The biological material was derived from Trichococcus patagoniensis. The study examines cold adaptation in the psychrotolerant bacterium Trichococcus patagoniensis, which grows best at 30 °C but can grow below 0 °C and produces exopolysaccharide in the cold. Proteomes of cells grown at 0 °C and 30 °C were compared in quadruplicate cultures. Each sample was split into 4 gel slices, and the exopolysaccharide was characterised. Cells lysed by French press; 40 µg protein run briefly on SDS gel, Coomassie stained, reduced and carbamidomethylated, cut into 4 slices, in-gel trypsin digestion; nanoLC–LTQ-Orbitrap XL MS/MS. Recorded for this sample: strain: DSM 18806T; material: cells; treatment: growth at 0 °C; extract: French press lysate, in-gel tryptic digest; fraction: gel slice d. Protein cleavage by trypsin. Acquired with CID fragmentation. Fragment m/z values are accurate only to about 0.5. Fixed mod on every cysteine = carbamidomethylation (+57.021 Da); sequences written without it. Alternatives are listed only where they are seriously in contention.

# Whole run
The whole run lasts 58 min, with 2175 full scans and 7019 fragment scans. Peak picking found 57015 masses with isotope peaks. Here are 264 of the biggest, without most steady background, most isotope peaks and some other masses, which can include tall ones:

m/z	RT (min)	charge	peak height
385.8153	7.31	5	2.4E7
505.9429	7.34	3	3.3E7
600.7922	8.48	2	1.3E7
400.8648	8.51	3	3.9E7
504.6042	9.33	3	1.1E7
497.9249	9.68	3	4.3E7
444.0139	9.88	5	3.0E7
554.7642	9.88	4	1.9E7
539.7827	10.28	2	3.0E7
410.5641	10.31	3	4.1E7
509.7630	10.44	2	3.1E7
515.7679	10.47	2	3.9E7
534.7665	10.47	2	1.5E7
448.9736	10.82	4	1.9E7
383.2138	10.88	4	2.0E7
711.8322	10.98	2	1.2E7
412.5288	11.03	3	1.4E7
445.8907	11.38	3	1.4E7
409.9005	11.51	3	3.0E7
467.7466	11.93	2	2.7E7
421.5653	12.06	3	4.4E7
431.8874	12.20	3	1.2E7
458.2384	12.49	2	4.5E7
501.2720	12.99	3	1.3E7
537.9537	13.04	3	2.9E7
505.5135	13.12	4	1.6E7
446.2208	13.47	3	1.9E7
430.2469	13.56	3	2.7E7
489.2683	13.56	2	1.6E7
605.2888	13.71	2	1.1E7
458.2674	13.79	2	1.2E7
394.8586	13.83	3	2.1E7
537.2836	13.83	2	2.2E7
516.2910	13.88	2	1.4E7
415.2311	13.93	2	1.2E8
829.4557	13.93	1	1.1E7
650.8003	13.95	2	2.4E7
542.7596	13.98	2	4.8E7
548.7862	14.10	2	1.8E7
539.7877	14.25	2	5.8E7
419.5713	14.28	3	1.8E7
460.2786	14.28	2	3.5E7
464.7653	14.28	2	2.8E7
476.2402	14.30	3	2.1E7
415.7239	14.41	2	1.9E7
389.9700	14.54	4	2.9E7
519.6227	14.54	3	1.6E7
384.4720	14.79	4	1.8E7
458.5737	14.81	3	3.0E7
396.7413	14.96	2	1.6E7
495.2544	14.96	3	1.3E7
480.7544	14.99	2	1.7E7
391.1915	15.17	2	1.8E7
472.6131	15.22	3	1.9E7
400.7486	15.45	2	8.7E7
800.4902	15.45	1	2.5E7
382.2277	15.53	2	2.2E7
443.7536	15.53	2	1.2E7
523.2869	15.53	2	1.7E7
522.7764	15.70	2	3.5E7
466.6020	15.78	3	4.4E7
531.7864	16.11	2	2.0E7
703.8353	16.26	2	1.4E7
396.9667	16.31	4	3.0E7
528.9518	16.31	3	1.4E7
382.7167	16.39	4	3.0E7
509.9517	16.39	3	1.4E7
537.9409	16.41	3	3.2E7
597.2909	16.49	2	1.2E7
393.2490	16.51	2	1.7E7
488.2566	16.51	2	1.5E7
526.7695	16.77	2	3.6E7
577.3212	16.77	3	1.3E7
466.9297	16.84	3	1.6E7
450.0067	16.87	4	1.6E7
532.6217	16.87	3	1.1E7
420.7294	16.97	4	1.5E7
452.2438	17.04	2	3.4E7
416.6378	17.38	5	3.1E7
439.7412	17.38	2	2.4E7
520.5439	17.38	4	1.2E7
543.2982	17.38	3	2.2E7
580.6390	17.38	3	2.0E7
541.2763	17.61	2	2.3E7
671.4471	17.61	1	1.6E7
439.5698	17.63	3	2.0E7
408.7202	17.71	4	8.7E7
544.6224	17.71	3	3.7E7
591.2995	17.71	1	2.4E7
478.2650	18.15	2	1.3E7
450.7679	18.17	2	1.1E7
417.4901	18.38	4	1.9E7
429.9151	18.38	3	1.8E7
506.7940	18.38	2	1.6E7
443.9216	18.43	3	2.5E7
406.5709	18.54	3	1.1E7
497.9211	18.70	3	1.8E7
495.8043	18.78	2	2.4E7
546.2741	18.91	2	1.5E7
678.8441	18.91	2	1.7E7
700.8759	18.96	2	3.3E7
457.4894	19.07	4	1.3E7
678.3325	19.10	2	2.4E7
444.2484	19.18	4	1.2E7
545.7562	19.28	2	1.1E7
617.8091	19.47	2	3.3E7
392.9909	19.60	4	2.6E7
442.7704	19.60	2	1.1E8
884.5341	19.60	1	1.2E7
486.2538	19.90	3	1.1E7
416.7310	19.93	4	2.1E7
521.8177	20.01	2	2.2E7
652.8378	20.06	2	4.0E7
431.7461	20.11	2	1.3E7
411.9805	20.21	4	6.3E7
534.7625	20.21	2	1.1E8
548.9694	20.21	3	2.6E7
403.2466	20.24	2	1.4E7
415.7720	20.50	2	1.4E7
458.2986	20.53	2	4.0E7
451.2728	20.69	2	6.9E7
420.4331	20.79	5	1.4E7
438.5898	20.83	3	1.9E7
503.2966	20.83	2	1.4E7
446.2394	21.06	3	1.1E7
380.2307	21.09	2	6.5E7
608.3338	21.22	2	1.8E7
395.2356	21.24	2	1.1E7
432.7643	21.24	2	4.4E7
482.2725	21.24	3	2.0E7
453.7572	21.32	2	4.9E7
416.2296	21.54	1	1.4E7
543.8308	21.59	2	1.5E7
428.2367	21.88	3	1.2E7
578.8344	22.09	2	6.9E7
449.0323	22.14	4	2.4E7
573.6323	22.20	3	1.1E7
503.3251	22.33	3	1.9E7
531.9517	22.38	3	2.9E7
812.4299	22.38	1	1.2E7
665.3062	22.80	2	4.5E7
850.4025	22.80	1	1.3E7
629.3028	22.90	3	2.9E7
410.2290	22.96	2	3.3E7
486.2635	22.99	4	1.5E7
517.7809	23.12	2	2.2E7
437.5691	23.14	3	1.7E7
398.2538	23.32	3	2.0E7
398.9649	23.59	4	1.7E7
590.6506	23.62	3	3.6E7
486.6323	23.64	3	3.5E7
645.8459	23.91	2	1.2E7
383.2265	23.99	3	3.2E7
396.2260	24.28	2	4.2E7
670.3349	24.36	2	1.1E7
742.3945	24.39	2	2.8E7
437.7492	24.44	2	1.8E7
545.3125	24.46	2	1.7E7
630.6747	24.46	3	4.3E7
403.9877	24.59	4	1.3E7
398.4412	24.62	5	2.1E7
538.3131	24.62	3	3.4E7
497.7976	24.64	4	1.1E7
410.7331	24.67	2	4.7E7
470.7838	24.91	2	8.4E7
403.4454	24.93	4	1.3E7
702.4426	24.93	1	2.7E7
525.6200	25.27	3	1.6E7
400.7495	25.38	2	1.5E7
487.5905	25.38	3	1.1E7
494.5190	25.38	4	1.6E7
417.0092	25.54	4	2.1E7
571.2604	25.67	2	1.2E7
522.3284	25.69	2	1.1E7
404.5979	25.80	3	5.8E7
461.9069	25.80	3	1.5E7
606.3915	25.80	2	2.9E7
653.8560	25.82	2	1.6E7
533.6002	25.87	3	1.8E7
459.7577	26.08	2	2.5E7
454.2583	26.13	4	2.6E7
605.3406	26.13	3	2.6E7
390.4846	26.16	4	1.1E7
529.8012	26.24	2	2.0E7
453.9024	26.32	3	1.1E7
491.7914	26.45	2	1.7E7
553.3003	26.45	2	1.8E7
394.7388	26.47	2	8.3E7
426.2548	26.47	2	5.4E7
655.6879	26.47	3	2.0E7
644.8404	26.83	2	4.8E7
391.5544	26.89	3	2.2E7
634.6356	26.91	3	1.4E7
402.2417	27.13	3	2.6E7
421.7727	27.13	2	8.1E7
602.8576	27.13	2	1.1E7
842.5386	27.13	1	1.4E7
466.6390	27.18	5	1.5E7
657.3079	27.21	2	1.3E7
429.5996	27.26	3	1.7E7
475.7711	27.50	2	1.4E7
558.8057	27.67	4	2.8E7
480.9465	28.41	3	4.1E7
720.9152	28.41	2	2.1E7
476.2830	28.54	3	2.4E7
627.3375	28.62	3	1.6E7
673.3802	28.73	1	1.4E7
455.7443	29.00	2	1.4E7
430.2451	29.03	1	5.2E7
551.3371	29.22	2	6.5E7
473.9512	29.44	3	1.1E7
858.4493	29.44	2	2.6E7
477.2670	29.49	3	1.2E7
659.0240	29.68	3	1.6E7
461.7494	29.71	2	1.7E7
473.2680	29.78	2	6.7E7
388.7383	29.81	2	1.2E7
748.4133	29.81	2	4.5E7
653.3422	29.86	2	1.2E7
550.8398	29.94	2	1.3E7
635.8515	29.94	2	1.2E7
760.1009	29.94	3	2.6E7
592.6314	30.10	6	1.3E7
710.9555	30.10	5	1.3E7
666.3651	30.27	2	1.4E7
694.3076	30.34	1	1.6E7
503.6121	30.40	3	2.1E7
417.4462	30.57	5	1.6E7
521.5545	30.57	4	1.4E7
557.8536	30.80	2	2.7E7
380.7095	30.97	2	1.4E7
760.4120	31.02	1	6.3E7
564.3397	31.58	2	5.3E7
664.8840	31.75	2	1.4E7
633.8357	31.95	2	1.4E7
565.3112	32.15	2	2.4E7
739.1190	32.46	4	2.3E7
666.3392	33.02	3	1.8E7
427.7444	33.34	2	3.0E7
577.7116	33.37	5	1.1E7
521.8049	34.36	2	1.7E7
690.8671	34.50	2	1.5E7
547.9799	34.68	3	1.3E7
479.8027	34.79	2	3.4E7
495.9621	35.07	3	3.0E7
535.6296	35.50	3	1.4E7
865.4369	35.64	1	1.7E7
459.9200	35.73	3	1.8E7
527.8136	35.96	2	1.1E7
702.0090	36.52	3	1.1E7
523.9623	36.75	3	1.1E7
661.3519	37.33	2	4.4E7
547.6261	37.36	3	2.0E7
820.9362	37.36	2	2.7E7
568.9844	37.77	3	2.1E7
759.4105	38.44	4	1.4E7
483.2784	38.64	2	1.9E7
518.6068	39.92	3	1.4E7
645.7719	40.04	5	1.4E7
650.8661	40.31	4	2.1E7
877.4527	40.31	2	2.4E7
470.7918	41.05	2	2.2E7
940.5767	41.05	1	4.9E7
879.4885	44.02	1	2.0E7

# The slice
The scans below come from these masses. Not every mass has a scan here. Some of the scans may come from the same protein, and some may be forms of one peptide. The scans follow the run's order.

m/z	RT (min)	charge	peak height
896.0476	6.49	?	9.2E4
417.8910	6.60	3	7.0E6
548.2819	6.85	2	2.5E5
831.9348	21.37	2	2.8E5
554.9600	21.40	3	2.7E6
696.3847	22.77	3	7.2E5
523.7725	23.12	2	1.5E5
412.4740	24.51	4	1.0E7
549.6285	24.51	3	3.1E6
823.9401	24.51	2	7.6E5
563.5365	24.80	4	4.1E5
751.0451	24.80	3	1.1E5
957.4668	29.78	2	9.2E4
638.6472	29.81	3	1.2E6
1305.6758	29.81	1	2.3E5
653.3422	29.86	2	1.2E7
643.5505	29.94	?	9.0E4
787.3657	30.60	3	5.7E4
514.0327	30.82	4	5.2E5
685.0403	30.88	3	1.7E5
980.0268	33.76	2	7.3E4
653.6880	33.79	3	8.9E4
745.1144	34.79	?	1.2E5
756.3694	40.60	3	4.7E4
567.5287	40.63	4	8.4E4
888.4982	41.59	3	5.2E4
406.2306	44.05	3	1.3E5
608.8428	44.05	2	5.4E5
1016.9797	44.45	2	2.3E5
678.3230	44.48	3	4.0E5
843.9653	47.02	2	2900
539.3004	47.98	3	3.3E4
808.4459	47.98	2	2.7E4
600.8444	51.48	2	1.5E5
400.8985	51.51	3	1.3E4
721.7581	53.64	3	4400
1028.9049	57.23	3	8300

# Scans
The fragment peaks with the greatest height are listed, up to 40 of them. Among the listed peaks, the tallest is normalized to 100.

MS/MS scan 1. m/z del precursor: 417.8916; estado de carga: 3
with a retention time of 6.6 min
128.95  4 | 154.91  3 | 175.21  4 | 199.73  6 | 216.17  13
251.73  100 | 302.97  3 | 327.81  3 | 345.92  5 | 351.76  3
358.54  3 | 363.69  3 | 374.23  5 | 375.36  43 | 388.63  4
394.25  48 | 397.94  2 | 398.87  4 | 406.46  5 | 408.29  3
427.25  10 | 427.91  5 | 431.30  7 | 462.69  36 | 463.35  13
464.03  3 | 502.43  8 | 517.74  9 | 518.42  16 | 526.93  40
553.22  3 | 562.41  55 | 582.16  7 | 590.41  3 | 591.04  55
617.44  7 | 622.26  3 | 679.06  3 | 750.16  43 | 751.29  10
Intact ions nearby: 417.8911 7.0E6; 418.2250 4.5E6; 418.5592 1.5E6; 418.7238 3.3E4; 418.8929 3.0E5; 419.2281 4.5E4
Rank 1: AGAQAHVDAGAKR (secure)
From: Glyceraldehyde-3-phosphate dehydrogenase (C8U37_105161, A0A2T5IN64)
Marked peaks:
y(5)++ 251.73
y(12)++ 591.04
y(11)++ 562.41
y(12)+++ 394.25
y(11)+++ or b(8)++ 375.36
b(8) 750.16
y(10)++ 526.93
y(9)++ 462.69
y(4)++ 216.17
b(8) M+1 751.29
y(8)++ 427.25
y(10)-H2O++ 517.74
y(5) 502.43
y(4) 431.30
y(3) 374.23
b(2) 128.95
y(1) 175.21

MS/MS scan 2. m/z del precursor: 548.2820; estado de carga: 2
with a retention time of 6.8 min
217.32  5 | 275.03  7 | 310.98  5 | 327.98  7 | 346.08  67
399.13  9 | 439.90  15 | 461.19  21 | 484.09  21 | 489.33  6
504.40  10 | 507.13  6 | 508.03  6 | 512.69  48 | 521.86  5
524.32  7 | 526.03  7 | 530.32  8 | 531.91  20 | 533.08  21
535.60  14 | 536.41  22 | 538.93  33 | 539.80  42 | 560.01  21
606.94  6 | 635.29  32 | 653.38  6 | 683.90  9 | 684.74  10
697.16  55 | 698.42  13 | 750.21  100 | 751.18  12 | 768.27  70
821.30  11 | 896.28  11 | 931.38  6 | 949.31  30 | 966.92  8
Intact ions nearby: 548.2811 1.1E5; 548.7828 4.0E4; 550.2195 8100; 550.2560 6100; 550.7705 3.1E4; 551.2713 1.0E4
Against scan 1, the neutral mass is about 156.10 Da lighter. Recurring here: that scan's b(8). Moved by the same mass, divided by the ion's charge: scan 1's y(4) to 275.03 (y(3) here), y(5) to 346.08 (y(4) here), y(11)++ to 484.09 (y(10)++ here), y(12)++ to 512.69 (y(11)++ here).
Rank 1: AGAQAHVDAGAK (secure)
From: Glyceraldehyde-3-phosphate dehydrogenase (C8U37_105161, A0A2T5IN64)
Marked peaks:
b(8) 750.21
y(8) 768.27
y(4) 346.08
y(7) 697.16
y(11)++ 512.69
p-H2O++ 538.93
b(7) 635.29
b(11) 949.31
y(10)++ 484.09
y(5) 461.19
y(6) 560.01
y(9)-H2O++ or b(10)++ 439.90
b(8) M+1 751.18
b(9) 821.30
y(9) 896.28
b(5) 399.13
b(4) 327.98
y(3) 275.03
b(11)-H2O 931.38
a(6) 508.03
b(4)-NH3 310.98

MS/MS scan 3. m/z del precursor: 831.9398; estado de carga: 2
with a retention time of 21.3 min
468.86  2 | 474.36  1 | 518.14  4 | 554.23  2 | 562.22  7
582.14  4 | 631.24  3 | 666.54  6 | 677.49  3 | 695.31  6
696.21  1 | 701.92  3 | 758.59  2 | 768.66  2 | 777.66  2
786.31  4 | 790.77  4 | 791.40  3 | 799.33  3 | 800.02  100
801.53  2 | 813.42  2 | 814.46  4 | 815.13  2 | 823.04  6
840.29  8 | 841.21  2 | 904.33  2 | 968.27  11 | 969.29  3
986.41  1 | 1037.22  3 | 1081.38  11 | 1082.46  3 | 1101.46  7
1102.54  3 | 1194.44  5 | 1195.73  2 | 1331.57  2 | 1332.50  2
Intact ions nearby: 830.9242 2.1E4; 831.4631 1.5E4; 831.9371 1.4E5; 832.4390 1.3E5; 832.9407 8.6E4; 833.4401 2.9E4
Rank 1: M(ox)LAHLLKYDTTQGR (secure)
From: Glyceraldehyde-3-phosphate dehydrogenase (C8U37_105161, A0A2T5IN64)
Marked peaks:
y(9) 1081.38
y(8) 968.27
y(7) 840.29
b(9) 1101.46
y(5) 562.22
b(6) 695.31
y(10) 1194.44
b(5) 582.14
b(9) M+1 1102.54
y(12)++ 701.92
y(9) M+1 1082.46
a(5) 554.23
y(7) M+1 841.21
b(8) 986.41
b(6) M+1 696.21

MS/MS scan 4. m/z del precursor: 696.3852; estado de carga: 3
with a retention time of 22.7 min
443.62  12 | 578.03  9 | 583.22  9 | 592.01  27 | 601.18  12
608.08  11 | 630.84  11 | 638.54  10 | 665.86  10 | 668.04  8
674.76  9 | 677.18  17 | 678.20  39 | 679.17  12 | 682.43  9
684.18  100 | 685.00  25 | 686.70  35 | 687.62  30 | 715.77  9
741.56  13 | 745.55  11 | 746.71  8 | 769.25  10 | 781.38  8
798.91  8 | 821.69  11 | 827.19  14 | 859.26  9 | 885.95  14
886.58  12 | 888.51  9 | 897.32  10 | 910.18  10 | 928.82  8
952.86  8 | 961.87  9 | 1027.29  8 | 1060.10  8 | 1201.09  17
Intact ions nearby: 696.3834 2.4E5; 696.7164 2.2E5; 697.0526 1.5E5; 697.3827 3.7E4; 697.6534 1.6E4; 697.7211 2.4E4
Rank 1: unidentified

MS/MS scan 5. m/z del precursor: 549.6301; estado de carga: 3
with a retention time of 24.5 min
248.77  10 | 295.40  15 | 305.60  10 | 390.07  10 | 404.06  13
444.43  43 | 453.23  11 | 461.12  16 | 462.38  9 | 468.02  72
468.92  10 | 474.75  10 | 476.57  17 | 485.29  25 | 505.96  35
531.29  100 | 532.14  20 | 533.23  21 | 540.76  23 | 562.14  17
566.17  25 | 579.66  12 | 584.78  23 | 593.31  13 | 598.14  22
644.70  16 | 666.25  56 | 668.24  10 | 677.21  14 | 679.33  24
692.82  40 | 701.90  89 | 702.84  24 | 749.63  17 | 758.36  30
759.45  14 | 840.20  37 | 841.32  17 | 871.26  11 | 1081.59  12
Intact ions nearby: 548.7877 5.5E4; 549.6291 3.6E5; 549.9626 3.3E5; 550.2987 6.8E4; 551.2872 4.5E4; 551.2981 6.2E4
Compared with scan 3, this peptide measures about 16.00 Da lighter. Shared peaks include scan 3's y(5), y(7), y(9) and y(12)++. Moved by the same mass: scan 3's b(5) to 566.17, b(6) to 679.33.
Rank 1: MLAHLLKYDTTQGR (secure)
From: Glyceraldehyde-3-phosphate dehydrogenase (C8U37_105161, A0A2T5IN64)
Marked peaks:
y(12)++ 701.90
y(11)++ 666.25
y(11)+++ 444.43
y(12)-H2O++ 692.82
y(7) 840.20
y(13)+++ 505.96
y(13)++ 758.36
b(5) 566.17
b(6) 679.33
b(10)-H2O++ 584.78
y(10)++ 598.14
y(5) 562.14
y(7) M+1 841.32
y(4) 461.12
b(11)++ 644.70
y(6) 677.21
b(7)++ 404.06
y(9) 1081.59
b(4) 453.23

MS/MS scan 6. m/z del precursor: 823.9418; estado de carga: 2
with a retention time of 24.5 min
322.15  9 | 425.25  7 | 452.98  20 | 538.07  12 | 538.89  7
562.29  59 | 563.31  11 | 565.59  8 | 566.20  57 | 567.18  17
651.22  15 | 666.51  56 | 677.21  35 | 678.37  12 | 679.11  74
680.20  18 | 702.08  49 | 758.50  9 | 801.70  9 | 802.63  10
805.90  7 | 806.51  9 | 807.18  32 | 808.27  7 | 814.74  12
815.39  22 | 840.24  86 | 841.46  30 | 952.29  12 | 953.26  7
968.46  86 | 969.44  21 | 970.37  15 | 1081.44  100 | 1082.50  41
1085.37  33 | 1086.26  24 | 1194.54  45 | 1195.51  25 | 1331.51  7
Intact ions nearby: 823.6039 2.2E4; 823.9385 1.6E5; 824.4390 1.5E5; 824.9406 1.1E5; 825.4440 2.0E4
The same neutral mass as scan 5, at another charge and at about the same time. Recurring here: that scan's b(6), y(5), y(6), y(7), y(9), y(11)++, y(12)++ and y(13)++.
Rank 1: MLAHLLKYDTTQGR (secure)
From: Glyceraldehyde-3-phosphate dehydrogenase (C8U37_105161, A0A2T5IN64)
Marked peaks:
y(9) 1081.44
y(8) 968.46
y(7) 840.24
b(6) 679.11
y(5) 562.29
b(5) 566.20
y(11)++ 666.51
y(12)++ 702.08
y(10) 1194.54
y(9) M+1 1082.50
y(6) 677.21
b(9) 1085.37
b(7) 807.18
y(10) M+1 1195.51
b(9) M+1 1086.26
y(8) M+1 969.44
b(4) 452.98
b(6) M+1 680.20
b(5) M+1 567.18
a(6) 651.22
a(5) 538.07
b(8)-H2O 952.29
y(6) M+1 678.37
p-H2O++ 814.74
y(5) M+1 563.31
y(13)++ 758.50
y(11) 1331.51
a(4) 425.25
b(7) M+1 808.27

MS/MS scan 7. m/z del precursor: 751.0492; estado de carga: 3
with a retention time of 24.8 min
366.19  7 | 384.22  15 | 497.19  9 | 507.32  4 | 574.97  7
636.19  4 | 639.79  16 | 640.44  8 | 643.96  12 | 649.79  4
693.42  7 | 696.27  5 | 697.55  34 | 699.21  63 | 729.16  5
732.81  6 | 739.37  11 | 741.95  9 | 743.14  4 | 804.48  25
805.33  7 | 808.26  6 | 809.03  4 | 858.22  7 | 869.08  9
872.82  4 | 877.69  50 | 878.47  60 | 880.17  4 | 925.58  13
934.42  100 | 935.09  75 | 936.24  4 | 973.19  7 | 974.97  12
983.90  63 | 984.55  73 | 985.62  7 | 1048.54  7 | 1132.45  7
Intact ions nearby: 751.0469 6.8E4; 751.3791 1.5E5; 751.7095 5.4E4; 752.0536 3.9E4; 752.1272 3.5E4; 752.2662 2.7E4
Rank 1: GVKVLFVDDNQREDETGTTK (secure)
From: DeoR family transcriptional regulator (C8U37_11530, A0A2T5IGK1)
Marked peaks:
y(16)++ 934.42
y(17)++ 983.90
y(18)+++ 699.21
y(15)++ 877.69
y(12)++ 697.55
y(14)++ 804.48
y(11)++ 639.79
b(4) 384.22
y(16)-H2O++ or y(16)-NH3++ 925.58
b(6) 643.96
y(17)-H2O++ 974.97
y(15)-H2O++ or y(15)-NH3++ 869.08
b(5) 497.19
b(13)-H2O++ 741.95
b(8) 858.22
b(4)-H2O 366.19
b(9) 973.19
b(14)++ 808.26
y(6) 636.19
b(15)++ 872.82
y(8) 880.17

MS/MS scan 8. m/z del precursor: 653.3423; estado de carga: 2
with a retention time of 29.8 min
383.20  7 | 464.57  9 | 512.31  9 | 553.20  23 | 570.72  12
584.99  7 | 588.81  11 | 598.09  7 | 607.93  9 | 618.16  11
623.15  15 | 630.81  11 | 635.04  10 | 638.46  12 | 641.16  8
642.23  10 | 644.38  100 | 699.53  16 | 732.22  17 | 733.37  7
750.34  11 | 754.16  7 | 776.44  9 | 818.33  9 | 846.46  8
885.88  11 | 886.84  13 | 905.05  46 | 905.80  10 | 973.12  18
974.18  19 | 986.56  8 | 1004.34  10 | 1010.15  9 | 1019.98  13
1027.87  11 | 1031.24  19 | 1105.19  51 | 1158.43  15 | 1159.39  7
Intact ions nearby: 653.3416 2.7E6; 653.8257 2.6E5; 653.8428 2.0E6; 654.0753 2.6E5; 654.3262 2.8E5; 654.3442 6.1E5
Rank 1: TVTVEEINAAMK (secure)
From: Glyceraldehyde-3-phosphate dehydrogenase (C8U37_105161, A0A2T5IN64)
Marked peaks:
p-H2O++ 644.38
y(10) 1105.19
y(8) 905.05
y(10)++ 553.20
y(9) 1004.34
y(7) 776.44
b(5)-H2O 512.31
b(6)-H2O 641.16
y(9)-H2O 986.56
b(4)-H2O 383.20
b(7)-H2O 754.16

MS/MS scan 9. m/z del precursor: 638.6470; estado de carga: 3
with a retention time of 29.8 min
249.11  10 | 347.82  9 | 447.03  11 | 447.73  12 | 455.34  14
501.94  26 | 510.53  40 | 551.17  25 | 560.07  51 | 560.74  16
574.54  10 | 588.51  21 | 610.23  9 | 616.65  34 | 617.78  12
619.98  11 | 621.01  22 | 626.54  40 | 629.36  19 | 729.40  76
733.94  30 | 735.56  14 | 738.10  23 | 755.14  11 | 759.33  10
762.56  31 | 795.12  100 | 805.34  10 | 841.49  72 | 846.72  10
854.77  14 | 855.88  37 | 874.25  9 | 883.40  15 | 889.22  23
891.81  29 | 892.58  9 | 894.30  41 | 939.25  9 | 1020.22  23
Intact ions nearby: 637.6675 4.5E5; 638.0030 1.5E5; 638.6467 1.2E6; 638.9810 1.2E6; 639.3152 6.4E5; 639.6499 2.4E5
Rank 1: MTFKEPASQVGQYGWGK (secure)
From: S1 motif domain-containing protein (C8U37_10754, A0A2T5ILI3)
Marked peaks:
y(7) 795.12
y(15)++ 841.49
b(10)++ 560.07
y(8) 894.30
b(9)++ 510.53
b(15)++ 855.88
b(14)++ 762.56
y(16)++ 891.81
b(10)-H2O++ 551.17
b(9) 1020.22
y(6) 738.10
b(11)++ 588.51
y(8)++ 447.73
b(5)-NH3 619.98
y(4) 447.03
b(15)-H2O++ 846.72

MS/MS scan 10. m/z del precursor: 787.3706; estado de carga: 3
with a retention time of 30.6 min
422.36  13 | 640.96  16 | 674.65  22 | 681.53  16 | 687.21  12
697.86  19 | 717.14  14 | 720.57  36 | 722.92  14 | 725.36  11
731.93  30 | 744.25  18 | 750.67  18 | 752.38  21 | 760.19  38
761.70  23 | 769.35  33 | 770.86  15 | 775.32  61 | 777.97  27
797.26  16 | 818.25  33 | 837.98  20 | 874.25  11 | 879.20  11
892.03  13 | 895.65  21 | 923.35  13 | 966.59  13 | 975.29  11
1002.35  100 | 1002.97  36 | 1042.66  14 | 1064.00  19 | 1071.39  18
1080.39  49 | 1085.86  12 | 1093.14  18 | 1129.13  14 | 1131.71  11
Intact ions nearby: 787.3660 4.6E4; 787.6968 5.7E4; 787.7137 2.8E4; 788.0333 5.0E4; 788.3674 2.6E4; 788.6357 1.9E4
Rank 1: SIGVSNFM(ox)RGDLTQLM(ox)ENCR (probable)
From: Diketogulonate reductase-like aldo/keto reductase (C8U37_11043, A0A2T5IJY5)
Marked peaks:
y(16)++ 1002.35
y(18)++ 1080.39
b(15)++ 818.25
b(13)++ 697.86
y(7) 966.59
b(16)++ 892.03
y(5) 725.36

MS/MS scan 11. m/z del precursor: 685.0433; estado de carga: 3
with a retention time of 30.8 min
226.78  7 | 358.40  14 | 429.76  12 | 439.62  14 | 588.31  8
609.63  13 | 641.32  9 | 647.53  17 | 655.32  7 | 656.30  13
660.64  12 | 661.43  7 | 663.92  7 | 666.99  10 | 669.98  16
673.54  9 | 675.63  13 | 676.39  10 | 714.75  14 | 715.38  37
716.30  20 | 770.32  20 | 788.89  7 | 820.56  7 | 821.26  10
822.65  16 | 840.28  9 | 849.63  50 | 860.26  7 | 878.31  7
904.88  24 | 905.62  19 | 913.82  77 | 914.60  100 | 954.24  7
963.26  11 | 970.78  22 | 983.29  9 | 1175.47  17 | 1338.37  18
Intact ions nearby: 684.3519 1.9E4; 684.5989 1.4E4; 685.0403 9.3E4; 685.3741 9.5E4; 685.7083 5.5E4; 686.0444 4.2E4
Rank 1: LLEGTFQKEEYPVFKPK (secure)
From: DeoR family transcriptional regulator (C8U37_11530, A0A2T5IGK1)
Marked peaks:
y(15)++ 913.82
y(14)++ 849.63
y(6) 715.38
y(16)++ 970.78
y(12)++ 770.32
y(6) M+1 716.30
b(15)++ 905.62
b(11) 1338.37
b(10) 1175.47
y(16)+++ 647.53
b(11)++ 669.98
y(7)++ 439.62
y(6)++ 358.40
y(15)+++ 609.63
b(11)-H2O++ 660.64
y(13)++ 821.26
b(10)++ 588.31
y(7)-H2O 860.26
y(7) 878.31
b(16)++ 954.24

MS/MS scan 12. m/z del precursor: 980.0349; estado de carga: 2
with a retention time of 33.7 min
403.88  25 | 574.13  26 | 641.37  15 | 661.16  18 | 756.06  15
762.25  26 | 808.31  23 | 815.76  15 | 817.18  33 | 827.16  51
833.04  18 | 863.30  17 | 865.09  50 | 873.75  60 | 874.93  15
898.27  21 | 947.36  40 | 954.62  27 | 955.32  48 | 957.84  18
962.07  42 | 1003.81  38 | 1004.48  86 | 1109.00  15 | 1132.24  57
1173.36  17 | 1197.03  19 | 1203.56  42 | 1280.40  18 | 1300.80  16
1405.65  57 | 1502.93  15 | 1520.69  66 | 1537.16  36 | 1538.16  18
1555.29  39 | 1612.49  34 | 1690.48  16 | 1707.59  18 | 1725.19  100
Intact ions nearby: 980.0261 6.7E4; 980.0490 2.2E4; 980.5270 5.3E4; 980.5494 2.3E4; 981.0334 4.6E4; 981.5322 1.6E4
Rank 1: VLLIDSDAQGNATSGLGISK (secure)
From: Sporulation initiation inhibitor protein Soj (C8U37_11312, A0A2T5IIF2)
Marked peaks:
y(11) 1004.48
y(16) 1520.69
y(18)++ 873.75
y(15) 1405.65
y(12) 1132.24
b(8) 827.16
b(9) 955.32
y(13) 1203.56
y(10) 947.36
b(17) 1612.49
y(17)++ 817.18
y(6) 574.13
y(8) 762.25
y(4) 403.88
y(17)-H2O++ 808.31
y(7) 661.16
y(9) 833.04
b(13)-H2O 1280.40
b(18)-H2O 1707.59
b(6) 641.37
b(7) 756.06

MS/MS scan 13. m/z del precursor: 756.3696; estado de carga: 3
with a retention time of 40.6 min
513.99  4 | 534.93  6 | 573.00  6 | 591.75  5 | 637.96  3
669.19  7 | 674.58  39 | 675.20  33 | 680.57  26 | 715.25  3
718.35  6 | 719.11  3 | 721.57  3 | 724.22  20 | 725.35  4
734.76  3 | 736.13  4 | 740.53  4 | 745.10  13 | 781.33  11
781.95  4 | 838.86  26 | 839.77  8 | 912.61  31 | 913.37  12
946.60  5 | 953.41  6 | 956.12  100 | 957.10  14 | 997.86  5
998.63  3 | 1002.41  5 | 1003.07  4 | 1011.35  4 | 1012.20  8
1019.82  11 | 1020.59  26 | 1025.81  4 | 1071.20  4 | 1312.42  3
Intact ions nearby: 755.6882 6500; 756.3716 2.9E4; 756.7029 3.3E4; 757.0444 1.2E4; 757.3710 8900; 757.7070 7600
Rank 1: DLQSFDDQHLIERFYGGAR (secure)
From: DeoR family transcriptional regulator (C8U37_11530, A0A2T5IGK1)
Marked peaks:
y(16)++ 956.12
b(17)+++ or y(17)-H2O+++ 674.58
y(15)++ 912.61
y(14)++ 838.86
y(17)+++ 680.57
y(12)++ 724.22
y(13)++ 781.33
y(17)++ 1019.82
b(11) 1312.42
b(12)++ 721.57

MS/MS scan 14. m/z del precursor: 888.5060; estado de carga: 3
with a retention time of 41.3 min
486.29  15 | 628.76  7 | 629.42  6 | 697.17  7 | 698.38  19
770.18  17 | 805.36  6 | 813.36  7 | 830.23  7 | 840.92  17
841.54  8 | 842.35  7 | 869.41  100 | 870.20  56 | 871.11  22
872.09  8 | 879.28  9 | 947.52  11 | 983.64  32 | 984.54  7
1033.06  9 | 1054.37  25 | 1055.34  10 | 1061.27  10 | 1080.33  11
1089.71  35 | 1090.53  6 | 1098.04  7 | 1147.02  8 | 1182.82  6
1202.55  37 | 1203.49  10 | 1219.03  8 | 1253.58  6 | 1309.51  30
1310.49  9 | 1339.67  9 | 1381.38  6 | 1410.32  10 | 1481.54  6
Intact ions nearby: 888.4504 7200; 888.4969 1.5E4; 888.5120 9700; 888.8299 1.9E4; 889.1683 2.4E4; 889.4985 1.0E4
Rank 1: ARAAAESIVPNTTGAAKAIGDVLPELK (secure)
From: Glyceraldehyde-3-phosphate dehydrogenase (C8U37_105161, A0A2T5IN64)
Marked peaks:
b(9) 869.41
b(25)++ 1202.55
b(23)++ 1089.71
b(21)++ or y(9) 983.64
y(10) 1054.37
y(6) 698.38
b(18)++ 840.92
b(8) 770.18
y(4) 486.29
b(11) 1080.33
y(19)++ 947.52
y(10) M+1 1055.34
b(22)++ 1033.06
b(14) 1339.67
y(25)++ 1219.03
y(7) 813.36
b(16) 1481.54
y(12) 1253.58
b(17)++ 805.36

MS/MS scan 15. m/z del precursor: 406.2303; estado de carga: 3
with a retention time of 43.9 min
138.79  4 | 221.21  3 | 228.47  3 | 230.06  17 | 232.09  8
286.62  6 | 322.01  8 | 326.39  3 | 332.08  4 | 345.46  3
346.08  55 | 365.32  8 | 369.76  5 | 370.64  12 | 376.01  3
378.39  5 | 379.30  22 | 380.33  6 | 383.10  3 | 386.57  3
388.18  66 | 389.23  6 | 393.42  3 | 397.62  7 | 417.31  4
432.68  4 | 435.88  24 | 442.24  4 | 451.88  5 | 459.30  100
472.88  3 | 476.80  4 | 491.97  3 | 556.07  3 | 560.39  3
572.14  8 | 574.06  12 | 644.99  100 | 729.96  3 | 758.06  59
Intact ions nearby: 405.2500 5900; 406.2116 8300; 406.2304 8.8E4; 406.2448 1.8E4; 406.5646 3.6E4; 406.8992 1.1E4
Rank 1: M(ox)AILEAILNGR (secure)
From: Aspartate carbamoyltransferase (pyrB, A0A2T5IL26)
Marked peaks:
b(6) 644.99
y(4) 459.30
b(7) 758.06
y(3) 346.08
b(8)++ 435.88
b(7)++ 379.30
y(4)++ 230.06
b(7)-H2O++ 370.64
b(5) 574.06
y(6)++ 322.01
y(2) 232.09
y(5) 572.14
y(5)++ 286.62
b(3) 332.08
y(7)++ 386.57

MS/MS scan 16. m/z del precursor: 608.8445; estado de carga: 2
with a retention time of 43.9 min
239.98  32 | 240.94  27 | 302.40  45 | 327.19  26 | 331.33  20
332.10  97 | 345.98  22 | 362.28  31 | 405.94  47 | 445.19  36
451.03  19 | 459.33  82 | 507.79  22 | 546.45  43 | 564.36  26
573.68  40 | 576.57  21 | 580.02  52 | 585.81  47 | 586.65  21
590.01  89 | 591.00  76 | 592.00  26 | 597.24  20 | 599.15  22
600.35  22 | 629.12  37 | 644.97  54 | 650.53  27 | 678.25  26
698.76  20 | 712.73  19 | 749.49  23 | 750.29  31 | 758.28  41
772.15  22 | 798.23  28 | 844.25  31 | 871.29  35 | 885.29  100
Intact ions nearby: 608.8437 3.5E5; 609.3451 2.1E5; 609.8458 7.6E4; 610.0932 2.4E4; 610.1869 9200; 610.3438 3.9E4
Same neutral mass as scan 15, at another charge and at about the same time. The peaks in common include scan 15's b(3), b(7), y(3) and y(4).
Rank 1: M(ox)AILEAILNGR (secure)
From: Aspartate carbamoyltransferase (pyrB, A0A2T5IL26)
Marked peaks:
y(8) 885.29
b(3) 332.10
y(4) 459.33
b(7) 758.28
b(4) 445.19
b(8) 871.29
y(7) 772.15
y(3) 345.98

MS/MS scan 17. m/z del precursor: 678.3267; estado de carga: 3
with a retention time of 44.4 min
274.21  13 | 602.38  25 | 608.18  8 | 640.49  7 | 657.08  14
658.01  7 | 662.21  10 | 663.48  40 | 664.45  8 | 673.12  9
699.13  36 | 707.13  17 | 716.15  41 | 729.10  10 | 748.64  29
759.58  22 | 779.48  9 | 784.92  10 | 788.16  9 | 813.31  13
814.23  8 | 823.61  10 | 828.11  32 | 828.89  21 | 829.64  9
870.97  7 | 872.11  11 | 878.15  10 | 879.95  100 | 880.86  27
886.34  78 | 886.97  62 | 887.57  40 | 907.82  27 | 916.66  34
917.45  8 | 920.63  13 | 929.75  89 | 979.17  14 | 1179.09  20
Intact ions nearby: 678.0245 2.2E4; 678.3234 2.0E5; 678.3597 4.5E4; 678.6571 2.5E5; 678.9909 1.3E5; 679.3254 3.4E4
Rank 1: TVAWYDNEMSYASQLVR (probable)
From: Glyceraldehyde-3-phosphate dehydrogenase (C8U37_105161, A0A2T5IN64)
Marked peaks:
b(16)++ 929.75
b(12)++ 716.15
y(15)++ 916.66
y(5) 602.38
y(12)++ 707.13
y(2) 274.21
y(13)-H2O++ 779.48
y(11)-H2O++ 640.49

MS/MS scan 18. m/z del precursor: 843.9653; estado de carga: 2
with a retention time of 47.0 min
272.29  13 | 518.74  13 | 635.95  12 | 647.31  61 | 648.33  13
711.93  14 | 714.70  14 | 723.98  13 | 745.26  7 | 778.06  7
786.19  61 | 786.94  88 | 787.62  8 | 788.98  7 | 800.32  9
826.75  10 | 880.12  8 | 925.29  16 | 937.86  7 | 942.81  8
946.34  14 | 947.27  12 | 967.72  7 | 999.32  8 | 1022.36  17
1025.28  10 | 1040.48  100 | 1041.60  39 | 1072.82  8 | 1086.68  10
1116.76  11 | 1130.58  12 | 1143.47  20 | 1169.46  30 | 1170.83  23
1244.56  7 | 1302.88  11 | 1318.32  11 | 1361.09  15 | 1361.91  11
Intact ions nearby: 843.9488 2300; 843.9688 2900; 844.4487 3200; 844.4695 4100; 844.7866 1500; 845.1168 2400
Rank 1: DRLWGIIADEPVFR (probable)
From: S1 motif domain-containing protein (C8U37_10754, A0A2T5ILI3)
Marked peaks:
b(9) 1040.48
y(13)++ 786.19
y(5) 647.31
b(9) M+1 1041.60
b(10) 1169.46
b(9)-H2O 1022.36
b(8) 925.29
y(8) 946.34
y(5) M+1 648.33
b(2) 272.29
y(10) 1116.76
y(11) 1302.88
y(6)-NH3 745.26

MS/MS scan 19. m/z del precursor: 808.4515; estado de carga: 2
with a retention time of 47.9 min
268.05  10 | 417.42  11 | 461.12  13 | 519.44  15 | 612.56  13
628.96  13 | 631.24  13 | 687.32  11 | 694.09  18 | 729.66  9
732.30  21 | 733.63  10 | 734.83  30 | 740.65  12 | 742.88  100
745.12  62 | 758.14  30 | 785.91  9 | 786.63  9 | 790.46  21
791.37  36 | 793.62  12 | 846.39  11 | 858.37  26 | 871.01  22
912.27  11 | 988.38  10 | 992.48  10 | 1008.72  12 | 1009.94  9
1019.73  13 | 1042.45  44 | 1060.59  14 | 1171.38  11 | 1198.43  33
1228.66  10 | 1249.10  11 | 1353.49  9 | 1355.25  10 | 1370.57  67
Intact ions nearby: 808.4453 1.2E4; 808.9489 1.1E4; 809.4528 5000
Relative to scan 16, the neutral mass is about 399.21 Da heavier. The peaks in common include that scan's b(7). Moved by the same mass: that scan's y(3) to 745.12 (y(7) here), y(4) to 858.37 (y(8) here), y(7) to 1171.38 (y(11) here).
Rank 1: M(ox)AILEAILNGRTANL (secure)
From: Aspartate carbamoyltransferase (pyrB, A0A2T5IL26)
Marked peaks:
b(14)++ 742.88
b(13) 1370.57
y(7) 745.12
y(10) 1042.45
b(11) 1198.43
y(14)++ 734.83
b(7) 758.14
y(8) 858.37
y(6) 631.24
y(11) 1171.38
b(13)-NH3 1353.49

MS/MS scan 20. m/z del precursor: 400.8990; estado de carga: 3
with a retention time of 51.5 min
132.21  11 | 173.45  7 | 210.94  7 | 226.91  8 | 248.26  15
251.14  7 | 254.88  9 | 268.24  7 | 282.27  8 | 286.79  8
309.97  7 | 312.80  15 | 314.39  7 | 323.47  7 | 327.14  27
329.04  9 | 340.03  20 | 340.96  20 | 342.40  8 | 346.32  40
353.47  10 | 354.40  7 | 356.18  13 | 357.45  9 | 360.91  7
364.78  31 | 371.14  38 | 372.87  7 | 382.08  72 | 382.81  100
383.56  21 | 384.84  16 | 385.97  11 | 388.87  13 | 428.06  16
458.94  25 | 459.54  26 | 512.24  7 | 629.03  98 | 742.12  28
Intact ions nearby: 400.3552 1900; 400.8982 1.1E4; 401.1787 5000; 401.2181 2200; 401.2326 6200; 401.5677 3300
Relative to scan 15, the neutral mass is about 15.99 Da lighter. The peaks in common include that scan's y(4) and y(5)++. Shifted by that mass, divided by the ion's charge: that scan's b(6) to 629.03, b(7) to 742.12, b(8)++ to 428.06.
Rank 1: MAILEAILNGR (probable)
From: Aspartate carbamoyltransferase (pyrB, A0A2T5IL26)
Marked peaks:
b(6) 629.03
b(7) 742.12
y(4) 458.94
b(8)++ 428.06
y(5)++ 286.79
y(3)++ 173.45

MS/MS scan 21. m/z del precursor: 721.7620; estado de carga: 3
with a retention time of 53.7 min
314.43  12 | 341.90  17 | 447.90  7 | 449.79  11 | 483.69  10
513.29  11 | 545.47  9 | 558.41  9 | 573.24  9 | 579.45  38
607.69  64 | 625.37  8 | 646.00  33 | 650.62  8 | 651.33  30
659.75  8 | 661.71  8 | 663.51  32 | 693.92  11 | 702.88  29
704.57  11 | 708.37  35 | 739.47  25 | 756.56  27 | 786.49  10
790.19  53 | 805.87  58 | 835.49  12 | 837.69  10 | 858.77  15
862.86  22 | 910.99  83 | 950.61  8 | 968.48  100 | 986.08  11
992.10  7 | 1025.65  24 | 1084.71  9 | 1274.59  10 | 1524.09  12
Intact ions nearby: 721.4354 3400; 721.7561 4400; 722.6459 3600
Rank 1: no reliable match

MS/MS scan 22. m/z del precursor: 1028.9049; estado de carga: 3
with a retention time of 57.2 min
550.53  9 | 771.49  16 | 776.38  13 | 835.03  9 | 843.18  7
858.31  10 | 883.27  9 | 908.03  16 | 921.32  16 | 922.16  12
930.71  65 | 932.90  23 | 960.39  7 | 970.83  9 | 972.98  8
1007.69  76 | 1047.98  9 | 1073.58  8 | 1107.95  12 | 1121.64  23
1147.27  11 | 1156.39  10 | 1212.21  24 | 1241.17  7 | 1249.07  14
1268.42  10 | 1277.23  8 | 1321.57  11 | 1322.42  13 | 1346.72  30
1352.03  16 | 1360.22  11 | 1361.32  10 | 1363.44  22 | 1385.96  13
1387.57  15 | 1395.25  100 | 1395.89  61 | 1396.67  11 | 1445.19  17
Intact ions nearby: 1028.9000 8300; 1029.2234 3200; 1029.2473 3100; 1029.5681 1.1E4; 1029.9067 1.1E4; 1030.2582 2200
Rank 1: VPVPTGSLTELVTVLEKTVTVEEINAAM(ox)K (probable)
From: Glyceraldehyde-3-phosphate dehydrogenase (C8U37_105161, A0A2T5IN64)
Marked peaks:
y(26)++ 1395.25
y(26)+++ 930.71
y(25)++ 1346.72
y(10) 1121.64
b(18)++ 932.90
y(27)++ 1445.19
y(8) 921.32
y(8) M+1 922.16
y(12) 1321.57
b(22)++ 1147.27
b(24)++ 1268.42
b(21)-H2O++ 1073.58

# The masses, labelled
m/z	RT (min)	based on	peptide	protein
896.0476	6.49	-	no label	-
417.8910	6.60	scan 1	AGAQAHVDAGAKR	Glyceraldehyde-3-phosphate dehydrogenase (A0A2T5IN64)
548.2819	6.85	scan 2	AGAQAHVDAGAK	Glyceraldehyde-3-phosphate dehydrogenase (A0A2T5IN64)
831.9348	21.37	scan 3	M(ox)LAHLLKYDTTQGR	Glyceraldehyde-3-phosphate dehydrogenase (A0A2T5IN64)
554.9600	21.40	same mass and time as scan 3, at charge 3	M(ox)LAHLLKYDTTQGR	Glyceraldehyde-3-phosphate dehydrogenase (A0A2T5IN64)
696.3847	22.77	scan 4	no label	-
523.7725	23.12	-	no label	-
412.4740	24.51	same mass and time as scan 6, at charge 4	MLAHLLKYDTTQGR	Glyceraldehyde-3-phosphate dehydrogenase (A0A2T5IN64)
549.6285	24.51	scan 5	MLAHLLKYDTTQGR	Glyceraldehyde-3-phosphate dehydrogenase (A0A2T5IN64)
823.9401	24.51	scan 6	MLAHLLKYDTTQGR	Glyceraldehyde-3-phosphate dehydrogenase (A0A2T5IN64)
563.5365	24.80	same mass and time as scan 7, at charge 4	GVKVLFVDDNQREDETGTTK	DeoR family transcriptional regulator (A0A2T5IGK1)
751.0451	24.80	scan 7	GVKVLFVDDNQREDETGTTK	DeoR family transcriptional regulator (A0A2T5IGK1)
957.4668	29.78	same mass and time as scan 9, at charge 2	MTFKEPASQVGQYGWGK	S1 motif domain-containing protein (A0A2T5ILI3)
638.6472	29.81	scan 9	MTFKEPASQVGQYGWGK	S1 motif domain-containing protein (A0A2T5ILI3)
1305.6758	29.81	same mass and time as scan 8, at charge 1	TVTVEEINAAMK	Glyceraldehyde-3-phosphate dehydrogenase (A0A2T5IN64)
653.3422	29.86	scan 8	TVTVEEINAAMK	Glyceraldehyde-3-phosphate dehydrogenase (A0A2T5IN64)
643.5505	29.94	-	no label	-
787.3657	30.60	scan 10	SIGVSNFM(ox)RGDLTQLM(ox)ENCR	Diketogulonate reductase-like aldo/keto reductase (A0A2T5IJY5)
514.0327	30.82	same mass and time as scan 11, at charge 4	LLEGTFQKEEYPVFKPK	DeoR family transcriptional regulator (A0A2T5IGK1)
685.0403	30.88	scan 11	LLEGTFQKEEYPVFKPK	DeoR family transcriptional regulator (A0A2T5IGK1)
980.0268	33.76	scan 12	VLLIDSDAQGNATSGLGISK	Sporulation initiation inhibitor protein Soj (A0A2T5IIF2)
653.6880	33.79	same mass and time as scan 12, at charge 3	VLLIDSDAQGNATSGLGISK	Sporulation initiation inhibitor protein Soj (A0A2T5IIF2)
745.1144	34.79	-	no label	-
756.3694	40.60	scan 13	DLQSFDDQHLIERFYGGAR	DeoR family transcriptional regulator (A0A2T5IGK1)
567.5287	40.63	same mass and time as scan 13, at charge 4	DLQSFDDQHLIERFYGGAR	DeoR family transcriptional regulator (A0A2T5IGK1)
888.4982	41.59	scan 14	ARAAAESIVPNTTGAAKAIGDVLPELK	Glyceraldehyde-3-phosphate dehydrogenase (A0A2T5IN64)
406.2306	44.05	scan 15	M(ox)AILEAILNGR	pyrB
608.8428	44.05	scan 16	M(ox)AILEAILNGR	pyrB
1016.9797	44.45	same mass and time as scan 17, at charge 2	TVAWYDNEMSYASQLVR	Glyceraldehyde-3-phosphate dehydrogenase (A0A2T5IN64)
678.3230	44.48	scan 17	TVAWYDNEMSYASQLVR	Glyceraldehyde-3-phosphate dehydrogenase (A0A2T5IN64)
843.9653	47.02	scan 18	DRLWGIIADEPVFR	S1 motif domain-containing protein (A0A2T5ILI3)
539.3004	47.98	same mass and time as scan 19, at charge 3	M(ox)AILEAILNGRTANL	pyrB
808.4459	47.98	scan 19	M(ox)AILEAILNGRTANL	pyrB
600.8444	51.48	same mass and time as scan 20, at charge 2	MAILEAILNGR	pyrB
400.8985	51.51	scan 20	MAILEAILNGR	pyrB
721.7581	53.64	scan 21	no label	-
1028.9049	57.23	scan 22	VPVPTGSLTELVTVLEKTVTVEEINAAM(ox)K	Glyceraldehyde-3-phosphate dehydrogenase (A0A2T5IN64)

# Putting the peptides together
- Scans 1, 2, 3, 5, 6, 8, 14, 17 and 22: 7 peptides of Glyceraldehyde-3-phosphate dehydrogenase (C8U37_105161, A0A2T5IN64). These scans cover residues 40-53, 104-116, 199-225, 235-263 and 309-325 of its 333 residues.
- Scans 7, 11 and 13: 3 peptides of DeoR family transcriptional regulator (C8U37_11530, A0A2T5IGK1). These scans cover residues 44-79 and 249-268 of its 268 residues.
- Scans 9 and 18: 2 peptides of S1 motif domain-containing protein (C8U37_10754, A0A2T5ILI3). These scans cover residues 61-77 and 129-142 of its 288 residues.
- Scans 15, 16, 19 and 20: 2 peptides of Aspartate carbamoyltransferase (pyrB, A0A2T5IL26). These scans cover residues 299-313 of its 313 residues.